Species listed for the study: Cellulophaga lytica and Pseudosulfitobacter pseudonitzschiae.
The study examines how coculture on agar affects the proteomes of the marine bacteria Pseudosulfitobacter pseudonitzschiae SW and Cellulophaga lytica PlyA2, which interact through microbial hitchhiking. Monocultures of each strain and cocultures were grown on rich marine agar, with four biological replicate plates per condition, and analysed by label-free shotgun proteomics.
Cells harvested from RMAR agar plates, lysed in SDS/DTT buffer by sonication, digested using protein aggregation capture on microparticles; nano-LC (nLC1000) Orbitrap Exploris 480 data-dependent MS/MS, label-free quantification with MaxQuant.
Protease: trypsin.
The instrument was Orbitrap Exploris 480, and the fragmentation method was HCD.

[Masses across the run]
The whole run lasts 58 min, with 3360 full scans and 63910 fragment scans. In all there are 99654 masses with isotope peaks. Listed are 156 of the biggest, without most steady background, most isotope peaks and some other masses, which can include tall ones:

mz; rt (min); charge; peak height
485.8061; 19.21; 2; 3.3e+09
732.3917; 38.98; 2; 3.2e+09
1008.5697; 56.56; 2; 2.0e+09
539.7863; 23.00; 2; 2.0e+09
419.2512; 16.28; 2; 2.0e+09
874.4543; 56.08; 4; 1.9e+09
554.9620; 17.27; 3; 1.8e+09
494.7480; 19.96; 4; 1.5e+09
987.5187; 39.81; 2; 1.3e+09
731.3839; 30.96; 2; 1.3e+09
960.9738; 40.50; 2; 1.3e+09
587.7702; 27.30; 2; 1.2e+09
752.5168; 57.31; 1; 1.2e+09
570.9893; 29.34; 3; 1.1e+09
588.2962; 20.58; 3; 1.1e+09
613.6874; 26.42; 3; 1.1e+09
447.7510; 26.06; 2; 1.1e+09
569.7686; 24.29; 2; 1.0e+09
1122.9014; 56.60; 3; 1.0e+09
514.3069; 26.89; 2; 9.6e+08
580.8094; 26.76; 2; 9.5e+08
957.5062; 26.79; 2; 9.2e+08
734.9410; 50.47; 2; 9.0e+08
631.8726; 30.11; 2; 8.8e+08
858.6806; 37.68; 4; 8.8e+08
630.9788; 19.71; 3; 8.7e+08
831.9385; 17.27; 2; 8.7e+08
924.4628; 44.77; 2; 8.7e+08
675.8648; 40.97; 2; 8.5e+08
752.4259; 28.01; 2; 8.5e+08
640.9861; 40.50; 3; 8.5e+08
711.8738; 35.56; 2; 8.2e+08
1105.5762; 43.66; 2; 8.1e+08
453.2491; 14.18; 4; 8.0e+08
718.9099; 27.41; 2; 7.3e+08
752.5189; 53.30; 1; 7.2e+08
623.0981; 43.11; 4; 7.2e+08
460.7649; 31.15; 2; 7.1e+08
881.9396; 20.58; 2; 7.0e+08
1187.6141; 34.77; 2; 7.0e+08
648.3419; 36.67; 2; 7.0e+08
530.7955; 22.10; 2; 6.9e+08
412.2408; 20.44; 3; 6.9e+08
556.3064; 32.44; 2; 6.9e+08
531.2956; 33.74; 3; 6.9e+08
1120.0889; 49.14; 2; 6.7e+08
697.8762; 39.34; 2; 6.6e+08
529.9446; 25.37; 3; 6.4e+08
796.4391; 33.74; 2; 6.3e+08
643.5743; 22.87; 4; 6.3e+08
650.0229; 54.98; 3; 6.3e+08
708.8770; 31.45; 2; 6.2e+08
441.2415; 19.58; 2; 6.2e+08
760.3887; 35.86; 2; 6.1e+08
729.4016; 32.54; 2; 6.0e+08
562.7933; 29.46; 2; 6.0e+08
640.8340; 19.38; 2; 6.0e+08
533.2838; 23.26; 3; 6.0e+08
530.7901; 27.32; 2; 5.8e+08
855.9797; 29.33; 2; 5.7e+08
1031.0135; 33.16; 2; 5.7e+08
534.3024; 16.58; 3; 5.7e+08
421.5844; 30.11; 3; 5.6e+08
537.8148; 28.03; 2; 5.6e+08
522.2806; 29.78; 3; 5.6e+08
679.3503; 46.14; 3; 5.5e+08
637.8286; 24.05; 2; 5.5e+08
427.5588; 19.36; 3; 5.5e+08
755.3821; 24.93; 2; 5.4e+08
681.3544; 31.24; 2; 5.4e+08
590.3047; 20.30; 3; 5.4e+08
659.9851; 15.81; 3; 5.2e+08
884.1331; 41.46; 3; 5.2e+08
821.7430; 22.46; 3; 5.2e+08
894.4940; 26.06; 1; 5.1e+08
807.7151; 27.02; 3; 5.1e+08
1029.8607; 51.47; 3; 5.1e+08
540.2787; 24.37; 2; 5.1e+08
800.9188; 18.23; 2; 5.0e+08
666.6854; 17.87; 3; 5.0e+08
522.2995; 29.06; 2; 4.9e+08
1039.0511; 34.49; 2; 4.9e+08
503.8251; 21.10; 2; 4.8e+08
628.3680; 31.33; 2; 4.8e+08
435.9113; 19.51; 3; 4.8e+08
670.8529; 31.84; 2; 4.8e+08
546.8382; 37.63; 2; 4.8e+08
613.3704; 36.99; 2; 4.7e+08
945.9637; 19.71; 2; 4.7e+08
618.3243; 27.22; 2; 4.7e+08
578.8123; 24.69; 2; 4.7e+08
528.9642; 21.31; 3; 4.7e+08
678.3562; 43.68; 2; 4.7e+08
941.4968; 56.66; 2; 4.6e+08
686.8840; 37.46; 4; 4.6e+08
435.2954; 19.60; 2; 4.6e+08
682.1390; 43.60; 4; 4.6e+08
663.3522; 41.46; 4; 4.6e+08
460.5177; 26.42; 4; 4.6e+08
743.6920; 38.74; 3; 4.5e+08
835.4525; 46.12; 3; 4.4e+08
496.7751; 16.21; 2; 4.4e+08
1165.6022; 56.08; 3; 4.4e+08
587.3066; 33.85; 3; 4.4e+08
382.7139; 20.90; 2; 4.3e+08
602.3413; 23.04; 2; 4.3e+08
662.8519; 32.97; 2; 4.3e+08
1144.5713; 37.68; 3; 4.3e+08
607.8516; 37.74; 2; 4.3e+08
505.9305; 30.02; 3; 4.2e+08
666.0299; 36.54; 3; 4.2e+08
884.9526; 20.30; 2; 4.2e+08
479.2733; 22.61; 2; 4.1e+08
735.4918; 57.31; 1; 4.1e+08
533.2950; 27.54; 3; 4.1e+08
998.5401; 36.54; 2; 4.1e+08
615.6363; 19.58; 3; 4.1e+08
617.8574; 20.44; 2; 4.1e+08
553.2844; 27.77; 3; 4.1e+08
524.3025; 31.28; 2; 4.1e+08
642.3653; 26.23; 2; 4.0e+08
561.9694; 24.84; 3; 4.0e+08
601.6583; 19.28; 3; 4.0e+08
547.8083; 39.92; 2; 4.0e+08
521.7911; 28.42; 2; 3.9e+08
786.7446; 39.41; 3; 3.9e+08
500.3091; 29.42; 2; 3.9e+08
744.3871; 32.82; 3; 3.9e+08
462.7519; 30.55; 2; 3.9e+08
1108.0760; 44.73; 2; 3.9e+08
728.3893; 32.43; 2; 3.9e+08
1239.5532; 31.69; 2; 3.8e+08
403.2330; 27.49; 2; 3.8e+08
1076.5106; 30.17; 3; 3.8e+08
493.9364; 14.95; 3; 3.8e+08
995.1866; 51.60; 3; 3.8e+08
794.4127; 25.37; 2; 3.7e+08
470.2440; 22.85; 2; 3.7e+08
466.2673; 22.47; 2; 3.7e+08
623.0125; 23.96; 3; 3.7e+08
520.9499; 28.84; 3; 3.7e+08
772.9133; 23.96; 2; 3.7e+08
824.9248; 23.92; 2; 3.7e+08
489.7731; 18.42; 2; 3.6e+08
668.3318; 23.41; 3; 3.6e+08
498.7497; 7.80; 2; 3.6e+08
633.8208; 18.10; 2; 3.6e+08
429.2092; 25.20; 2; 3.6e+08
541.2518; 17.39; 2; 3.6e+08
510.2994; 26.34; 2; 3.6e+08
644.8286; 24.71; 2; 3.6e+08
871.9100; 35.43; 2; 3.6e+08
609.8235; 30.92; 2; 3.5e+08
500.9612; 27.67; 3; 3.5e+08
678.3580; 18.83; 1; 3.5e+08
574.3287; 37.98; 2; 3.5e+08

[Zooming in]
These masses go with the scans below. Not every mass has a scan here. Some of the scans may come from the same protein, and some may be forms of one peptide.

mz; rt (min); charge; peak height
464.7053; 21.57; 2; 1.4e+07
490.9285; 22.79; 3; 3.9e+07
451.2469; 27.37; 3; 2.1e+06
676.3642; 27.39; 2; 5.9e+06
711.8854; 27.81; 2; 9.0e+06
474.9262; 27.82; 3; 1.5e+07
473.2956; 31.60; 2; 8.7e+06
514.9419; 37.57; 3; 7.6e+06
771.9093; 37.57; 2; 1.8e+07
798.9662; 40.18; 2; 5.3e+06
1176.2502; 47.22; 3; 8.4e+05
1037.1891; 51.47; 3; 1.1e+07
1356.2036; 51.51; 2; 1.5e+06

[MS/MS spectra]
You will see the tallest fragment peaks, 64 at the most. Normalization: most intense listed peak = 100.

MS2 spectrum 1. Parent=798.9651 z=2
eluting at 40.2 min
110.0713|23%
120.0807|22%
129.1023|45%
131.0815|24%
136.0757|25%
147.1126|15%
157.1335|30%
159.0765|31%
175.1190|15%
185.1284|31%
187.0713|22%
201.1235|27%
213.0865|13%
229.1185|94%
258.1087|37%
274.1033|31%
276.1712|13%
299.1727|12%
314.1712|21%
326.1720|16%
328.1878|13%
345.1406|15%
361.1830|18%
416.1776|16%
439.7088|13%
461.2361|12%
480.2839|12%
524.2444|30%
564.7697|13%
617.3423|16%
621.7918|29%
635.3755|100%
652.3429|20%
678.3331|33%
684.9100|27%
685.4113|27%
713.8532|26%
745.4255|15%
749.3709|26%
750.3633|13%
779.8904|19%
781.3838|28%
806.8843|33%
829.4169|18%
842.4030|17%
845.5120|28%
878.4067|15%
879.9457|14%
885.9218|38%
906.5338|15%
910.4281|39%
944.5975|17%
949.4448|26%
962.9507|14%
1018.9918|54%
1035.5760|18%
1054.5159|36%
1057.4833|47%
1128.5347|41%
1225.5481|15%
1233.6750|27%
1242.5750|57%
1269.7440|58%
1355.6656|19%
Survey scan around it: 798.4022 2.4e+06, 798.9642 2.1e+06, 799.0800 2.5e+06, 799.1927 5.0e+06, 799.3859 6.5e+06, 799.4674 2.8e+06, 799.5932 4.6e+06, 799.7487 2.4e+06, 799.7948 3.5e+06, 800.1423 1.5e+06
Call: VEVPDLVALKDALSK
Assignment confidence: probable
Not ruled out: none found
Protein: Cys/Met metabolism pyridoxal-phosphate-dependent protein (Celly_3067, F0RDE2)
Assignments: {"129.1023": "y1-H2O+", "147.1126": "y1+", "201.1235": "a2+", "229.1185": "b2+", "326.1720": "internal EVP", "328.1878": "b3+", "617.3423": "b12-NH3++", "635.3755": "y12++", "684.9100": "y13++", "685.4113": "y13++ 13C", "845.5120": "y8+", "1233.6750": "b12-NH3+", "1269.7440": "y12+"}

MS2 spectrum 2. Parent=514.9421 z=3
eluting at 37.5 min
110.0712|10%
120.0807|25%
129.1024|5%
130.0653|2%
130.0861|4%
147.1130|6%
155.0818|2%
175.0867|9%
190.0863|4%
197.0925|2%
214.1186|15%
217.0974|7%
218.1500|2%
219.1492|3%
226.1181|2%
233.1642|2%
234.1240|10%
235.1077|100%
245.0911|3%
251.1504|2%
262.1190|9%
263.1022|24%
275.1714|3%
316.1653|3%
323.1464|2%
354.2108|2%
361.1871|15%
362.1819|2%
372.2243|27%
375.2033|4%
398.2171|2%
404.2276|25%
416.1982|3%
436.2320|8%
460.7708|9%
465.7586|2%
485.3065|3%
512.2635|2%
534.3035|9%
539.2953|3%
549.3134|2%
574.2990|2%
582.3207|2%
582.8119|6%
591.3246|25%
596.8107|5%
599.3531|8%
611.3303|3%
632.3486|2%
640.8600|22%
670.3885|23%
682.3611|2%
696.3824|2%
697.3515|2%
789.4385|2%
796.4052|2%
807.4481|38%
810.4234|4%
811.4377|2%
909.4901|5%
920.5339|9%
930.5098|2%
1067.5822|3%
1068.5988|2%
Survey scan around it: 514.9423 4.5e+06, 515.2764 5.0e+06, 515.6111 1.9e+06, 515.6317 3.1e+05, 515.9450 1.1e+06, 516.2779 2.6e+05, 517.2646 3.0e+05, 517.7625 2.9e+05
Call: DFVNFIHANLPGAK
Assignment confidence: confident
Not ruled out: none found
Protein: Cys/Met metabolism pyridoxal-phosphate-dependent protein (Celly_3067, F0RDE2)
Assignments: {"110.0712": "immonium H", "120.0807": "immonium F", "129.1024": "y1-H2O+", "130.0861": "y1-NH3+", "147.1130": "y1+", "155.0818": "internal PG", "214.1186": "internal VN", "218.1500": "y2+", "226.1181": "internal PGA", "234.1240": "internal NF-CO", "235.1077": "a2+", "245.0911": "b2-H2O+", "251.1504": "internal IH", "262.1190": "internal NF", "263.1022": "b2+", "275.1714": "y3+", "323.1464": "internal HAN", "354.2108": "y4-H2O+", "361.1871": "internal FVN", "372.2243": "y4+", "375.2033": "internal NFI", "398.2171": "internal FIH", "404.2276": "y8++", "436.2320": "internal IHAN", "460.7708": "y9++", "485.3065": "y5+", "512.2635": "internal NFIH", "534.3035": "y10++", "582.3207": "y6-NH3+", "582.8119": "y11-NH3++", "591.3246": "y11++", "599.3531": "y6+", "632.3486": "y12-NH3++", "640.8600": "y12++", "670.3885": "y7+", "807.4481": "y8+", "920.5339": "y9+"}

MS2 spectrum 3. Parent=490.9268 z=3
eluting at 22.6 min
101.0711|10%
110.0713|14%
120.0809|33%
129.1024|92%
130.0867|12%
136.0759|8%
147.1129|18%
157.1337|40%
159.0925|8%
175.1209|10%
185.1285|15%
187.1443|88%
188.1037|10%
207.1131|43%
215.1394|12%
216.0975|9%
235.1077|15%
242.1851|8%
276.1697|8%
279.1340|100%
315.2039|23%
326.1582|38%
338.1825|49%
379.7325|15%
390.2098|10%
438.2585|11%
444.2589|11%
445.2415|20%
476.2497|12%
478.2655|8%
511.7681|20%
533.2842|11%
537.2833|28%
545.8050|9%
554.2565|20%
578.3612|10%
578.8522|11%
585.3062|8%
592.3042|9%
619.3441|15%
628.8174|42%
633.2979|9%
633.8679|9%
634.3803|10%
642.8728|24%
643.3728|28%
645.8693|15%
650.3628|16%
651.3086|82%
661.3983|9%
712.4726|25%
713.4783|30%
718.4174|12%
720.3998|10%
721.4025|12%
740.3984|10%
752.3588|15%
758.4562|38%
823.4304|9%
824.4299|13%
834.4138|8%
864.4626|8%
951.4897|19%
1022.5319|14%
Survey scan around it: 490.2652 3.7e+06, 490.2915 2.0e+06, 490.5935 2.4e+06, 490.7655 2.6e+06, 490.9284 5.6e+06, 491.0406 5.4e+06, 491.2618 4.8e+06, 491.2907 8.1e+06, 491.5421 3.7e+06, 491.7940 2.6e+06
Call: TISFASGSKFPSGGK
Assignment confidence: confident
Not ruled out: none found
Protein: Cys/Met metabolism pyridoxal-phosphate-dependent protein (Celly_3067, F0RDE2)
Assignments: {"120.0809": "immonium F", "129.1024": "y1-H2O+", "130.0867": "y1-NH3+", "147.1129": "y1+", "187.1443": "a2+", "215.1394": "b2+", "216.0975": "internal ASG", "445.2415": "y5+", "476.2497": "y10++", "511.7681": "y11++", "585.3062": "y12++", "592.3042": "y6+", "628.8174": "y13++", "720.3998": "y7+", "864.4626": "y9+", "951.4897": "y10+", "1022.5319": "y11+"}

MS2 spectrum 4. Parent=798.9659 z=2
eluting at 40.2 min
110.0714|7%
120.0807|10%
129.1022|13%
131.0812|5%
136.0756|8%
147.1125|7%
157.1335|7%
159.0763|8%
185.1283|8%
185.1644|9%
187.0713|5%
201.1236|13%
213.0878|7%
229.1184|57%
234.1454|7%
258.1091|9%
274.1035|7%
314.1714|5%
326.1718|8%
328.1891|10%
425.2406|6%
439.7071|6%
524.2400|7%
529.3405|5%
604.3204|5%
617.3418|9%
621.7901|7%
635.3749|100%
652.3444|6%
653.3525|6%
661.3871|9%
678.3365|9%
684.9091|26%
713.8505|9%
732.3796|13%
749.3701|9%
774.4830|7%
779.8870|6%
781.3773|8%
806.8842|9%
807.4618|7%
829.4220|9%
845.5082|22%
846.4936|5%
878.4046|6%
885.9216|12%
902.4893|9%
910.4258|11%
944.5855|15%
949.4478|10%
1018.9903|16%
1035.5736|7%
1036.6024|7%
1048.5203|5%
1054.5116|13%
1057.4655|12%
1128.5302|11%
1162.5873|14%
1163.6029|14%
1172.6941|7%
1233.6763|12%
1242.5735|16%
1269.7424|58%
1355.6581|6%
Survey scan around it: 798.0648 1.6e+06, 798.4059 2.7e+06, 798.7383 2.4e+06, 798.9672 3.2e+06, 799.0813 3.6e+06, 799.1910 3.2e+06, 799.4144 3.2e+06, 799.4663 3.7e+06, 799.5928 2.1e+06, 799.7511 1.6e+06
Same precursor as scan 1 and at about the same time. The peaks in common include scan 1's b2+, b3+, y1+, y8+, y12+, y12++ and y13++.
Call: VEVPDLVALKDALSK
Assignment confidence: confident
Not ruled out: none found
Protein: Cys/Met metabolism pyridoxal-phosphate-dependent protein (Celly_3067, F0RDE2)
Assignments: {"129.1022": "y1-H2O+", "147.1125": "y1+", "157.1335": "internal AL-CO", "159.0763": "internal DA-CO", "185.1283": "internal AL", "187.0713": "internal DA", "201.1236": "a2+", "213.0878": "internal PD", "229.1184": "b2+", "234.1454": "y2+", "326.1718": "internal EVP", "328.1891": "b3+", "425.2406": "b4+", "529.3405": "y10++", "617.3418": "b12-NH3++", "635.3749": "y12++", "653.3525": "b6+", "661.3871": "y6+", "684.9091": "y13++", "774.4830": "y7+", "845.5082": "y8+", "944.5855": "y9+", "1172.6941": "y11+", "1233.6763": "b12-NH3+", "1269.7424": "y12+"}

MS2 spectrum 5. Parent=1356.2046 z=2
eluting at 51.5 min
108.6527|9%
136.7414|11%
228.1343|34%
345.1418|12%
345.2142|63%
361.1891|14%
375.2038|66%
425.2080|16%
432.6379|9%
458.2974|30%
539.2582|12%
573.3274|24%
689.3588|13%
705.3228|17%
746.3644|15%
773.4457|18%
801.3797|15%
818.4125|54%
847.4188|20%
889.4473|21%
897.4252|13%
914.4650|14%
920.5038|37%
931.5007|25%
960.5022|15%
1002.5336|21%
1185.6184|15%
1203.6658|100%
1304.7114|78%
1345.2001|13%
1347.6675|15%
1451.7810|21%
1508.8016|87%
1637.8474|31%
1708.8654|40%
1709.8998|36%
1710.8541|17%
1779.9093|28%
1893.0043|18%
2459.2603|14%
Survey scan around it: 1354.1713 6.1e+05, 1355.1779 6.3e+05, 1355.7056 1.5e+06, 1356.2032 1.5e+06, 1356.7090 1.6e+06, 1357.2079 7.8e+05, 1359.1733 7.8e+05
Call: INFVSQELAAEGFTPSVFSLDLPTK picked at isotope +1
Assignment confidence: confident
Not ruled out: none found
Protein: Cys/Met metabolism pyridoxal-phosphate-dependent protein (Celly_3067, F0RDE2)
Assignments: {"228.1343": "b2+", "345.1418": "internal SQE", "345.2142": "y3+", "361.1891": "internal NFV", "375.2038": "b3+", "458.2974": "y4+", "573.3274": "y5+", "689.3588": "b6+", "773.4457": "y7+", "801.3797": "b7-NH3+", "818.4125": "b7+", "914.4650": "b8-NH3+", "920.5038": "y8+", "931.5007": "b8+", "1002.5336": "b9+", "1203.6658": "y11+", "1304.7114": "y12+", "1451.7810": "y13+", "1508.8016": "y14+", "1637.8474": "y15+", "1708.8654": "y16+", "1779.9093": "y17+", "1893.0043": "y18+"}

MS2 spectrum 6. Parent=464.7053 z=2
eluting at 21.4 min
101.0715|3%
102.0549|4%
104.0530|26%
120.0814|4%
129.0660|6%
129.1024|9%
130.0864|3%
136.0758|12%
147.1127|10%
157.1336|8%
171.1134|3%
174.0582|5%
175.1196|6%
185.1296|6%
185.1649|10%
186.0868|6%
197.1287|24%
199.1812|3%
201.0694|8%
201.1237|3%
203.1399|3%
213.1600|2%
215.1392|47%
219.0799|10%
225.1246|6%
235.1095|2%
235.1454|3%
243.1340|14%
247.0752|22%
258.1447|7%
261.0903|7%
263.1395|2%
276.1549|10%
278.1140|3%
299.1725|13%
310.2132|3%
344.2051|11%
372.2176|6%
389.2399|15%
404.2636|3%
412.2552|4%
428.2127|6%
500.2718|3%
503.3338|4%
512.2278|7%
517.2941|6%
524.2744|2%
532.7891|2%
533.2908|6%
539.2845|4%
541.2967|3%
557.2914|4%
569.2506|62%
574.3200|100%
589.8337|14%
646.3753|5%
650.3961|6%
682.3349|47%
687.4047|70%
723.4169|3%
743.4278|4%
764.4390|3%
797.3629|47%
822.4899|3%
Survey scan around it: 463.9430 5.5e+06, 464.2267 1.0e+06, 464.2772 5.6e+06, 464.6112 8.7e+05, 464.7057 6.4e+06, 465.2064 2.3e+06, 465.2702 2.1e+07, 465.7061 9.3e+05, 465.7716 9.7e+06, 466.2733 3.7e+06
Call: none found
Several fragments fit a peptide of similar m/z: EIIGQLEK (2+, m/z 465.27): y1+ 147.1127, b2+ 243.1340, y2+ 276.1549, y3+ 389.2399, y4+ 517.2941, b5+ 541.2967, y5+ 574.3200, y6+ 687.4047

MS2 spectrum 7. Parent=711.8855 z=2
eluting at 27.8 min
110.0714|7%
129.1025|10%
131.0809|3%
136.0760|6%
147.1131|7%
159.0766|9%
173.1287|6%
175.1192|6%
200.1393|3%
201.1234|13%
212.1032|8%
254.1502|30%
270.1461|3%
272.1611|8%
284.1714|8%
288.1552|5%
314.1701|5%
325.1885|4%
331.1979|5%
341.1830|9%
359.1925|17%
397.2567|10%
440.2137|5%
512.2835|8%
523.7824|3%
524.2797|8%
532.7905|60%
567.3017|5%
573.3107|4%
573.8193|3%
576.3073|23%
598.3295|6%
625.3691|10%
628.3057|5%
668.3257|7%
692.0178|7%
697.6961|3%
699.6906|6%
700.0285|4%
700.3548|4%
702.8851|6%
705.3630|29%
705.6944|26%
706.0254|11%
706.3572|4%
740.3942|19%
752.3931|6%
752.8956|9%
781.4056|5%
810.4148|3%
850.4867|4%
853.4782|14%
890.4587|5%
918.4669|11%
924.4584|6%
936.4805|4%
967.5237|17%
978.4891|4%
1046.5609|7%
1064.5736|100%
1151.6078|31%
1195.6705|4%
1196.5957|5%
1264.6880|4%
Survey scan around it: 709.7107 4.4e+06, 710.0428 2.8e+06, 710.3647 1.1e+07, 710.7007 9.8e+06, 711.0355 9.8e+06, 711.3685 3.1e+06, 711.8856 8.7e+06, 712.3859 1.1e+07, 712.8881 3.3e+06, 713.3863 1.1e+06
Call: ASLSPNLDLDLHK
Assignment confidence: confident
Not ruled out: none found
Protein: Cys/Met metabolism pyridoxal-phosphate-dependent protein (Celly_3067, F0RDE2)
Assignments: {"110.0714": "immonium H", "129.1025": "y1-H2O+", "131.0809": "a2+", "147.1131": "y1+", "159.0766": "b2+", "173.1287": "internal SL-CO", "201.1234": "internal SL", "212.1032": "internal PN", "254.1502": "b3-H2O+", "270.1461": "internal SLS-H2O", "272.1611": "b3+", "284.1714": "y2+", "288.1552": "internal SLS", "325.1885": "internal PNL", "331.1979": "a4+", "341.1830": "b4-H2O+", "359.1925": "b4+", "397.2567": "y3+", "440.2137": "internal PNLD", "512.2835": "y4+", "523.7824": "y9-H2O++", "524.2797": "y9-NH3++", "532.7905": "y9++", "567.3017": "y10-H2O++", "576.3073": "y10++", "625.3691": "y5+", "668.3257": "internal PNLDLD", "702.8851": "precursor-H2O++", "740.3942": "y6+", "853.4782": "y7+", "967.5237": "y8+", "1046.5609": "y9-H2O+", "1064.5736": "y9+", "1151.6078": "y10+", "1264.6880": "y11+"}

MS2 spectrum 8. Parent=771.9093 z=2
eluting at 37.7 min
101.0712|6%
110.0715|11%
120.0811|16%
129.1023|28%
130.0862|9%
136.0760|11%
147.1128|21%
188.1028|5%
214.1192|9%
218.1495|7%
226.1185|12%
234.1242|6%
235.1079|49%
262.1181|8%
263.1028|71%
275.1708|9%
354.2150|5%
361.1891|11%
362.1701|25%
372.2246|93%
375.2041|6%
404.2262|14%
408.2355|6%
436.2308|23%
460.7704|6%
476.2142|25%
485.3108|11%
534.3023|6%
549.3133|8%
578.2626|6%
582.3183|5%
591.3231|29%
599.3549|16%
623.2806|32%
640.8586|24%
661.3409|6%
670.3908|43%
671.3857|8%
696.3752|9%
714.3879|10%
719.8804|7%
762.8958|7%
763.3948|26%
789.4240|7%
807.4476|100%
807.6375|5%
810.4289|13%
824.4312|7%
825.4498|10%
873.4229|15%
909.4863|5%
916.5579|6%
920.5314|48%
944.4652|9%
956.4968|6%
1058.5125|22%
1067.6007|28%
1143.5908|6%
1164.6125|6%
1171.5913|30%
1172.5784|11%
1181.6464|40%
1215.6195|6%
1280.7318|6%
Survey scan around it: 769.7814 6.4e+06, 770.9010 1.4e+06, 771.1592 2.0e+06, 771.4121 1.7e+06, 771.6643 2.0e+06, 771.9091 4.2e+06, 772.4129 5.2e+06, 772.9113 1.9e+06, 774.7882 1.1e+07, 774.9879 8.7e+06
Same neutral mass as scan 2, at another charge and at about the same time. Shared peaks include that scan's y7+, y8+, y8++, y9+, y9++, y10++, y11++ and y12++.
Call: DFVNFIHANLPGAK
Assignment confidence: confident
Not ruled out: none found
Protein: Cys/Met metabolism pyridoxal-phosphate-dependent protein (Celly_3067, F0RDE2)
Assignments: {"110.0715": "immonium H", "120.0811": "immonium F", "129.1023": "y1-H2O+", "130.0862": "y1-NH3+", "147.1128": "y1+", "214.1192": "internal VN", "218.1495": "y2+", "226.1185": "internal PGA", "234.1242": "internal NF-CO", "235.1079": "a2+", "262.1181": "internal NF", "263.1028": "b2+", "275.1708": "y3+", "354.2150": "y4-H2O+", "361.1891": "internal FVN", "362.1701": "b3+", "372.2246": "y4+", "375.2041": "internal NFI", "404.2262": "y8++", "436.2308": "internal IHAN", "460.7704": "y9++", "476.2142": "b4+", "485.3108": "y5+", "534.3023": "y10++", "582.3183": "y6-NH3+", "591.3231": "y11++", "599.3549": "y6+", "623.2806": "b5+", "640.8586": "y12++", "670.3908": "y7+", "714.3879": "y13++", "762.8958": "precursor-H2O++", "763.3948": "precursor-NH3++", "807.4476": "y8+", "873.4229": "b7+", "920.5314": "y9+", "944.4652": "b8+", "1058.5125": "b9+", "1067.6007": "y10+", "1143.5908": "a10+", "1164.6125": "y11-NH3+", "1171.5913": "b10+", "1181.6464": "y11+", "1280.7318": "y12+"}

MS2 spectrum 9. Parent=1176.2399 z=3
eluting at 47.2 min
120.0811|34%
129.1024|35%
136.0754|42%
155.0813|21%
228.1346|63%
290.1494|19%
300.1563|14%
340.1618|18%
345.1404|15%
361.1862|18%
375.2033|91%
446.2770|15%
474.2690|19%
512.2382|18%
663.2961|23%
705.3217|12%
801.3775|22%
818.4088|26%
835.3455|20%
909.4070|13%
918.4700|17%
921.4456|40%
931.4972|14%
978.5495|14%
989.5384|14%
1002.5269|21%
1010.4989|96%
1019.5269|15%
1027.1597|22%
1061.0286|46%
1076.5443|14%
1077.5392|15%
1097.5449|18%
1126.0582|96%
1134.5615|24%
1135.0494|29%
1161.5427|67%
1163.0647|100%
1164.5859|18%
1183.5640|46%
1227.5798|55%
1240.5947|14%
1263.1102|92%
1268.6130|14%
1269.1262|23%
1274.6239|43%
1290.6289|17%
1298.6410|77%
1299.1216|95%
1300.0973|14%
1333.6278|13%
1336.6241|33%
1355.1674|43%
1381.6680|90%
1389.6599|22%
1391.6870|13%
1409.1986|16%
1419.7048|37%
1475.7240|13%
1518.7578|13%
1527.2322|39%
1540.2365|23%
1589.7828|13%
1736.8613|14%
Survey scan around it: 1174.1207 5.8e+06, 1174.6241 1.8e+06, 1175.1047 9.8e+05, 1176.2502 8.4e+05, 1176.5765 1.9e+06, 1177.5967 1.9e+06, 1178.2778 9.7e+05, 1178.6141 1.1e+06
Call: INFVSQELAAEGFTPSVFSLDLPTKGDTEEER
Assignment confidence: probable
Not ruled out: none found
Protein: Cys/Met metabolism pyridoxal-phosphate-dependent protein (Celly_3067, F0RDE2)
Assignments: {"120.0811": "immonium F", "228.1346": "b2+", "345.1404": "internal SQE", "361.1862": "internal NFV", "375.2033": "b3+", "446.2770": "a4+", "474.2690": "b4+", "663.2961": "y5+", "801.3775": "b7-NH3+", "818.4088": "b7+", "835.3455": "y7+", "918.4700": "y16++", "931.4972": "b8+", "1002.5269": "b9+", "1010.4989": "y18++", "1061.0286": "y19++", "1126.0582": "y20-NH3++", "1134.5615": "y20++", "1161.5427": "y10+", "1163.0647": "y21++", "1227.5798": "y22++", "1263.1102": "y23++", "1274.6239": "y11+", "1298.6410": "y24++", "1355.1674": "y25++", "1389.6599": "y12+", "1419.7048": "y26++", "1527.2322": "y28++", "1589.7828": "y14+", "1736.8613": "y15+"}

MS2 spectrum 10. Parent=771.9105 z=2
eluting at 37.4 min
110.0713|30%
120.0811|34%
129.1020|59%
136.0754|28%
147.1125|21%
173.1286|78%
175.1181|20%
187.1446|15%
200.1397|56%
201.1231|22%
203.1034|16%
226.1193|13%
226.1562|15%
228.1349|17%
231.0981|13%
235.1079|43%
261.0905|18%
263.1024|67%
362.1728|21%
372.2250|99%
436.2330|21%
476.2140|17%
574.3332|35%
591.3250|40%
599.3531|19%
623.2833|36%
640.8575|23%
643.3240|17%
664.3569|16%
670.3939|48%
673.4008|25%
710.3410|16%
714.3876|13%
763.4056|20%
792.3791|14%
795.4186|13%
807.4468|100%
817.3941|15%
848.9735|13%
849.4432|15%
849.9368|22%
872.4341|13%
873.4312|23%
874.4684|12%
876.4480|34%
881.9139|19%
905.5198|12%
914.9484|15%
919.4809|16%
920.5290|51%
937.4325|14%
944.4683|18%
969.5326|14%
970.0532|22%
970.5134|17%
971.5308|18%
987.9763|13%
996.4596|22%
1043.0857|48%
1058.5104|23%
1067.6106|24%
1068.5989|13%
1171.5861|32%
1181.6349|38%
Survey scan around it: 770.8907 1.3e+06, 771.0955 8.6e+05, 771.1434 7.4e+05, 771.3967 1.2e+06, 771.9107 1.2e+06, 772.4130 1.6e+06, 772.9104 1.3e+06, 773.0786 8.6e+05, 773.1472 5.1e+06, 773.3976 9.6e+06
The same neutral mass as scan 2, at another charge and at about the same time. Shared peaks include that scan's y1+, y4+, y6+, y7+, y8+, y9+, y11++ and y12++.
Call: DFVNFIHANLPGAK
Assignment confidence: confident
Not ruled out: none found
Protein: Cys/Met metabolism pyridoxal-phosphate-dependent protein (Celly_3067, F0RDE2)
Assignments: {"110.0713": "immonium H", "120.0811": "immonium F", "129.1020": "y1-H2O+", "147.1125": "y1+", "200.1397": "y2-H2O+", "201.1231": "y2-NH3+", "226.1193": "internal PGA", "228.1349": "internal NL", "235.1079": "a2+", "263.1024": "b2+", "362.1728": "b3+", "372.2250": "y4+", "436.2330": "internal IHAN", "476.2140": "b4+", "591.3250": "y11++", "599.3531": "y6+", "623.2833": "b5+", "640.8575": "y12++", "670.3939": "y7+", "714.3876": "y13++", "763.4056": "precursor-NH3++", "807.4468": "y8+", "873.4312": "b7+", "920.5290": "y9+", "944.4683": "b8+", "1058.5104": "b9+", "1067.6106": "y10+", "1171.5861": "b10+", "1181.6349": "y11+"}

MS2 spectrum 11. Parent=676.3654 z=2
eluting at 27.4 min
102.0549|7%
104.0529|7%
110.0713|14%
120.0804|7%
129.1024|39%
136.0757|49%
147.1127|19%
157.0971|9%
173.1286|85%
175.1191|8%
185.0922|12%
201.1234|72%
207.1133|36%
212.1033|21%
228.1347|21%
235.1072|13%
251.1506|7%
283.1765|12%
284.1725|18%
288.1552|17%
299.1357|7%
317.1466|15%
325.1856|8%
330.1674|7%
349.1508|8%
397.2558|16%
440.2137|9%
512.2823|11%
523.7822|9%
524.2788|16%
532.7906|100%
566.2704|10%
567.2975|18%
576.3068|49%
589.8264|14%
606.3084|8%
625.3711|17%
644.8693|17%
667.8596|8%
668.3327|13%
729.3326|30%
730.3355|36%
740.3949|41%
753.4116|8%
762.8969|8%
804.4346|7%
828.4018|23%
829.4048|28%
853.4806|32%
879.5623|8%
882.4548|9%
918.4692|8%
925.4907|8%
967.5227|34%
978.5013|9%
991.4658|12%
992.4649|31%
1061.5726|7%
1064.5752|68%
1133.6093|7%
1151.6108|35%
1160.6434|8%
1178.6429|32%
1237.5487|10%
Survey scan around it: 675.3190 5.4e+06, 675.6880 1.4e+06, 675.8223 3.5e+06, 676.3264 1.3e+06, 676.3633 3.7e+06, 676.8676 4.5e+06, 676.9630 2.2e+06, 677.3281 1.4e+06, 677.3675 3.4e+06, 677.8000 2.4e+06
Relative to scan 7, this peptide measures about 71.04 Da lighter. Shared peaks include that scan's y5+, y6+, y7+, y8+, y9+, y9++, y10+ and y10++. Shifted by that mass: scan 7's b3+ to 201.1234 (b2+ here), b4+ to 288.1552 (b3+ here).
Call: SLSPNLDLDLHK
Assignment confidence: confident
Not ruled out: none found
Protein: Cys/Met metabolism pyridoxal-phosphate-dependent protein (Celly_3067, F0RDE2)
Assignments: {"110.0713": "immonium H", "129.1024": "y1-H2O+", "147.1127": "y1+", "157.0971": "internal SP-CO", "173.1286": "a2+", "185.0922": "internal SP", "201.1234": "b2+", "212.1033": "internal PN", "228.1347": "internal NL", "251.1506": "internal LH", "284.1725": "y2+", "288.1552": "b3+", "299.1357": "internal SPN", "325.1856": "internal PNL", "397.2558": "y3+", "440.2137": "internal PNLD", "512.2823": "y4+", "523.7822": "y9-H2O++", "524.2788": "y9-NH3++", "532.7906": "y9++", "567.2975": "y10-H2O++", "576.3068": "y10++", "625.3711": "y5+", "740.3949": "y6+", "853.4806": "y7+", "967.5227": "y8+", "1064.5752": "y9+", "1151.6108": "y10+"}

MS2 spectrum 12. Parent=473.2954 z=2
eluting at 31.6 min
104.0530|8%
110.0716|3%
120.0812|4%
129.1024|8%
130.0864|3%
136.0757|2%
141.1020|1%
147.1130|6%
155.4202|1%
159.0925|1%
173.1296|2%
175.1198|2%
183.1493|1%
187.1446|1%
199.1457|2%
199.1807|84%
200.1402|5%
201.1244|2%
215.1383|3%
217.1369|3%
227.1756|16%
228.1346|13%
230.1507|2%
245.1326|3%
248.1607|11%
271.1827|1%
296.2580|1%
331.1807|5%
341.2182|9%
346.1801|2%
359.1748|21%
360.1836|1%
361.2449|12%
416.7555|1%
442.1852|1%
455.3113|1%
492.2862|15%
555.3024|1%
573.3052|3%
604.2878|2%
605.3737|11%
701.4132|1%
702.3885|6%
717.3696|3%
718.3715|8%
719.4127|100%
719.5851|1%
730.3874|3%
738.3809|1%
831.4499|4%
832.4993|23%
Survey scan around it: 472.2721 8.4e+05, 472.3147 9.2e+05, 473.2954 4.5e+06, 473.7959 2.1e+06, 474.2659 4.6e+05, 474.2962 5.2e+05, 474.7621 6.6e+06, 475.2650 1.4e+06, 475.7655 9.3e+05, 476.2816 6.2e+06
Call: LINLMITK
Assignment confidence: confident
Not ruled out: none found
Protein: Cys/Met metabolism pyridoxal-phosphate-dependent protein (Celly_3067, F0RDE2)
Assignments: {"104.0530": "immonium M", "129.1024": "y1-H2O+", "130.0864": "y1-NH3+", "147.1130": "y1+", "187.1446": "internal IT-CO", "199.1807": "a2+", "200.1402": "internal IN-CO", "215.1383": "internal IT", "217.1369": "internal LM-CO", "227.1756": "b2+", "228.1346": "internal IN", "230.1507": "y2-H2O+", "245.1326": "internal LM", "248.1607": "y2+", "341.2182": "b3+", "346.1801": "internal MIT", "359.1748": "internal NLM", "361.2449": "y3+", "416.7555": "y7++", "492.2862": "y4+", "605.3737": "y5+", "702.3885": "y6-NH3+", "719.4127": "y6+", "832.4993": "y7+"}

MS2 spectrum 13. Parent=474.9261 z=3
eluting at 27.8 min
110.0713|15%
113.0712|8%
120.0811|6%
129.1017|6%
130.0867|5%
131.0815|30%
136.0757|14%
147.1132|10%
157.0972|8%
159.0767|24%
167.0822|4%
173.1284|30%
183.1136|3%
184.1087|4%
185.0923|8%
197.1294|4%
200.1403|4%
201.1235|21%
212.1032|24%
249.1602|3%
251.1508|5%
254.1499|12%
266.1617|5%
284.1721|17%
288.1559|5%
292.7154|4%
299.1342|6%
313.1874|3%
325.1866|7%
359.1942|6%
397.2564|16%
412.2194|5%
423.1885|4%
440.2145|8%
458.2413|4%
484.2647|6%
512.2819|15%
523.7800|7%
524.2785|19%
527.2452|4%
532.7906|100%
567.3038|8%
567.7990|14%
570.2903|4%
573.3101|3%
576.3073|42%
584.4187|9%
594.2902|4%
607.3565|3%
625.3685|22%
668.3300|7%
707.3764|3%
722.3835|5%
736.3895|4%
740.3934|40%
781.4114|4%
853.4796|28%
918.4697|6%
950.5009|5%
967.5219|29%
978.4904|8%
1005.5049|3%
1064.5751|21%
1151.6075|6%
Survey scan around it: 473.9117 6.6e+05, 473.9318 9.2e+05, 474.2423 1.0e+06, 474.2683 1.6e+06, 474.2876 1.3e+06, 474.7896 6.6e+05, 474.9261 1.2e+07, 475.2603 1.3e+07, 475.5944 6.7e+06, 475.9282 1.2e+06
The same neutral mass as scan 7, in a different charge state and at about the same time. The peaks in common include scan 7's y5+, y6+, y7+, y8+, y9+, y9++, y10+ and y10++.
Call: ASLSPNLDLDLHK
Assignment confidence: confident
Not ruled out: none found
Protein: Cys/Met metabolism pyridoxal-phosphate-dependent protein (Celly_3067, F0RDE2)
Assignments: {"110.0713": "immonium H", "129.1017": "y1-H2O+", "130.0867": "y1-NH3+", "131.0815": "a2+", "147.1132": "y1+", "157.0972": "internal SP-CO", "159.0767": "b2+", "167.0822": "internal SP-H2O", "173.1284": "internal SL-CO", "183.1136": "internal SL-H2O", "184.1087": "internal PN-CO", "185.0923": "internal SP", "201.1235": "internal SL", "212.1032": "internal PN", "251.1508": "internal LH", "254.1499": "b3-H2O+", "266.1617": "y2-H2O+", "284.1721": "y2+", "288.1559": "internal SLS", "299.1342": "internal SPN", "313.1874": "y5++", "325.1866": "internal PNL", "359.1942": "b4+", "397.2564": "y3+", "412.2194": "internal LSPN", "440.2145": "internal PNLD", "484.2647": "y8++", "512.2819": "y4+", "524.2785": "y9-NH3++", "532.7906": "y9++", "567.3038": "y10-H2O++", "567.7990": "y10-NH3++", "570.2903": "b6+", "576.3073": "y10++", "607.3565": "y5-H2O+", "625.3685": "y5+", "668.3300": "internal PNLDLD", "722.3835": "y6-H2O+", "740.3934": "y6+", "853.4796": "y7+", "950.5009": "y8-NH3+", "967.5219": "y8+", "1064.5751": "y9+", "1151.6075": "y10+"}

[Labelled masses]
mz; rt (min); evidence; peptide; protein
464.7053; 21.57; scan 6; no label; -
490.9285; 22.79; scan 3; TISFASGSKFPSGGK; Cys/Met metabolism pyridoxal-phosphate-dependent protein (F0RDE2)
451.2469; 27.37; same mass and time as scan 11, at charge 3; SLSPNLDLDLHK; Cys/Met metabolism pyridoxal-phosphate-dependent protein (F0RDE2)
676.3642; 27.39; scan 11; SLSPNLDLDLHK; Cys/Met metabolism pyridoxal-phosphate-dependent protein (F0RDE2)
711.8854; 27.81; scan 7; ASLSPNLDLDLHK; Cys/Met metabolism pyridoxal-phosphate-dependent protein (F0RDE2)
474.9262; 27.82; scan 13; ASLSPNLDLDLHK; Cys/Met metabolism pyridoxal-phosphate-dependent protein (F0RDE2)
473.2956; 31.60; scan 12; LINLMITK; Cys/Met metabolism pyridoxal-phosphate-dependent protein (F0RDE2)
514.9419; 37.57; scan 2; DFVNFIHANLPGAK; Cys/Met metabolism pyridoxal-phosphate-dependent protein (F0RDE2)
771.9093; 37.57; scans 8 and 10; DFVNFIHANLPGAK; Cys/Met metabolism pyridoxal-phosphate-dependent protein (F0RDE2)
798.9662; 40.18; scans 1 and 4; VEVPDLVALKDALSK; Cys/Met metabolism pyridoxal-phosphate-dependent protein (F0RDE2)
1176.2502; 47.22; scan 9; INFVSQELAAEGFTPSVFSLDLPTKGDTEEER; Cys/Met metabolism pyridoxal-phosphate-dependent protein (F0RDE2)
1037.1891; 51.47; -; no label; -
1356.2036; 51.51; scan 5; INFVSQELAAEGFTPSVFSLDLPTK picked at isotope +1; Cys/Met metabolism pyridoxal-phosphate-dependent protein (F0RDE2)

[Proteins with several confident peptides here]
- Scans 1, 2, 3, 4, 5, 7, 8, 9, 10, 11, 12 and 13: 8 peptides of Cys/Met metabolism pyridoxal-phosphate-dependent protein (Celly_3067, F0RDE2). These scans cover residues 368-382, 421-435, 493-538, 549-556 and 597-609 of its 619 residues.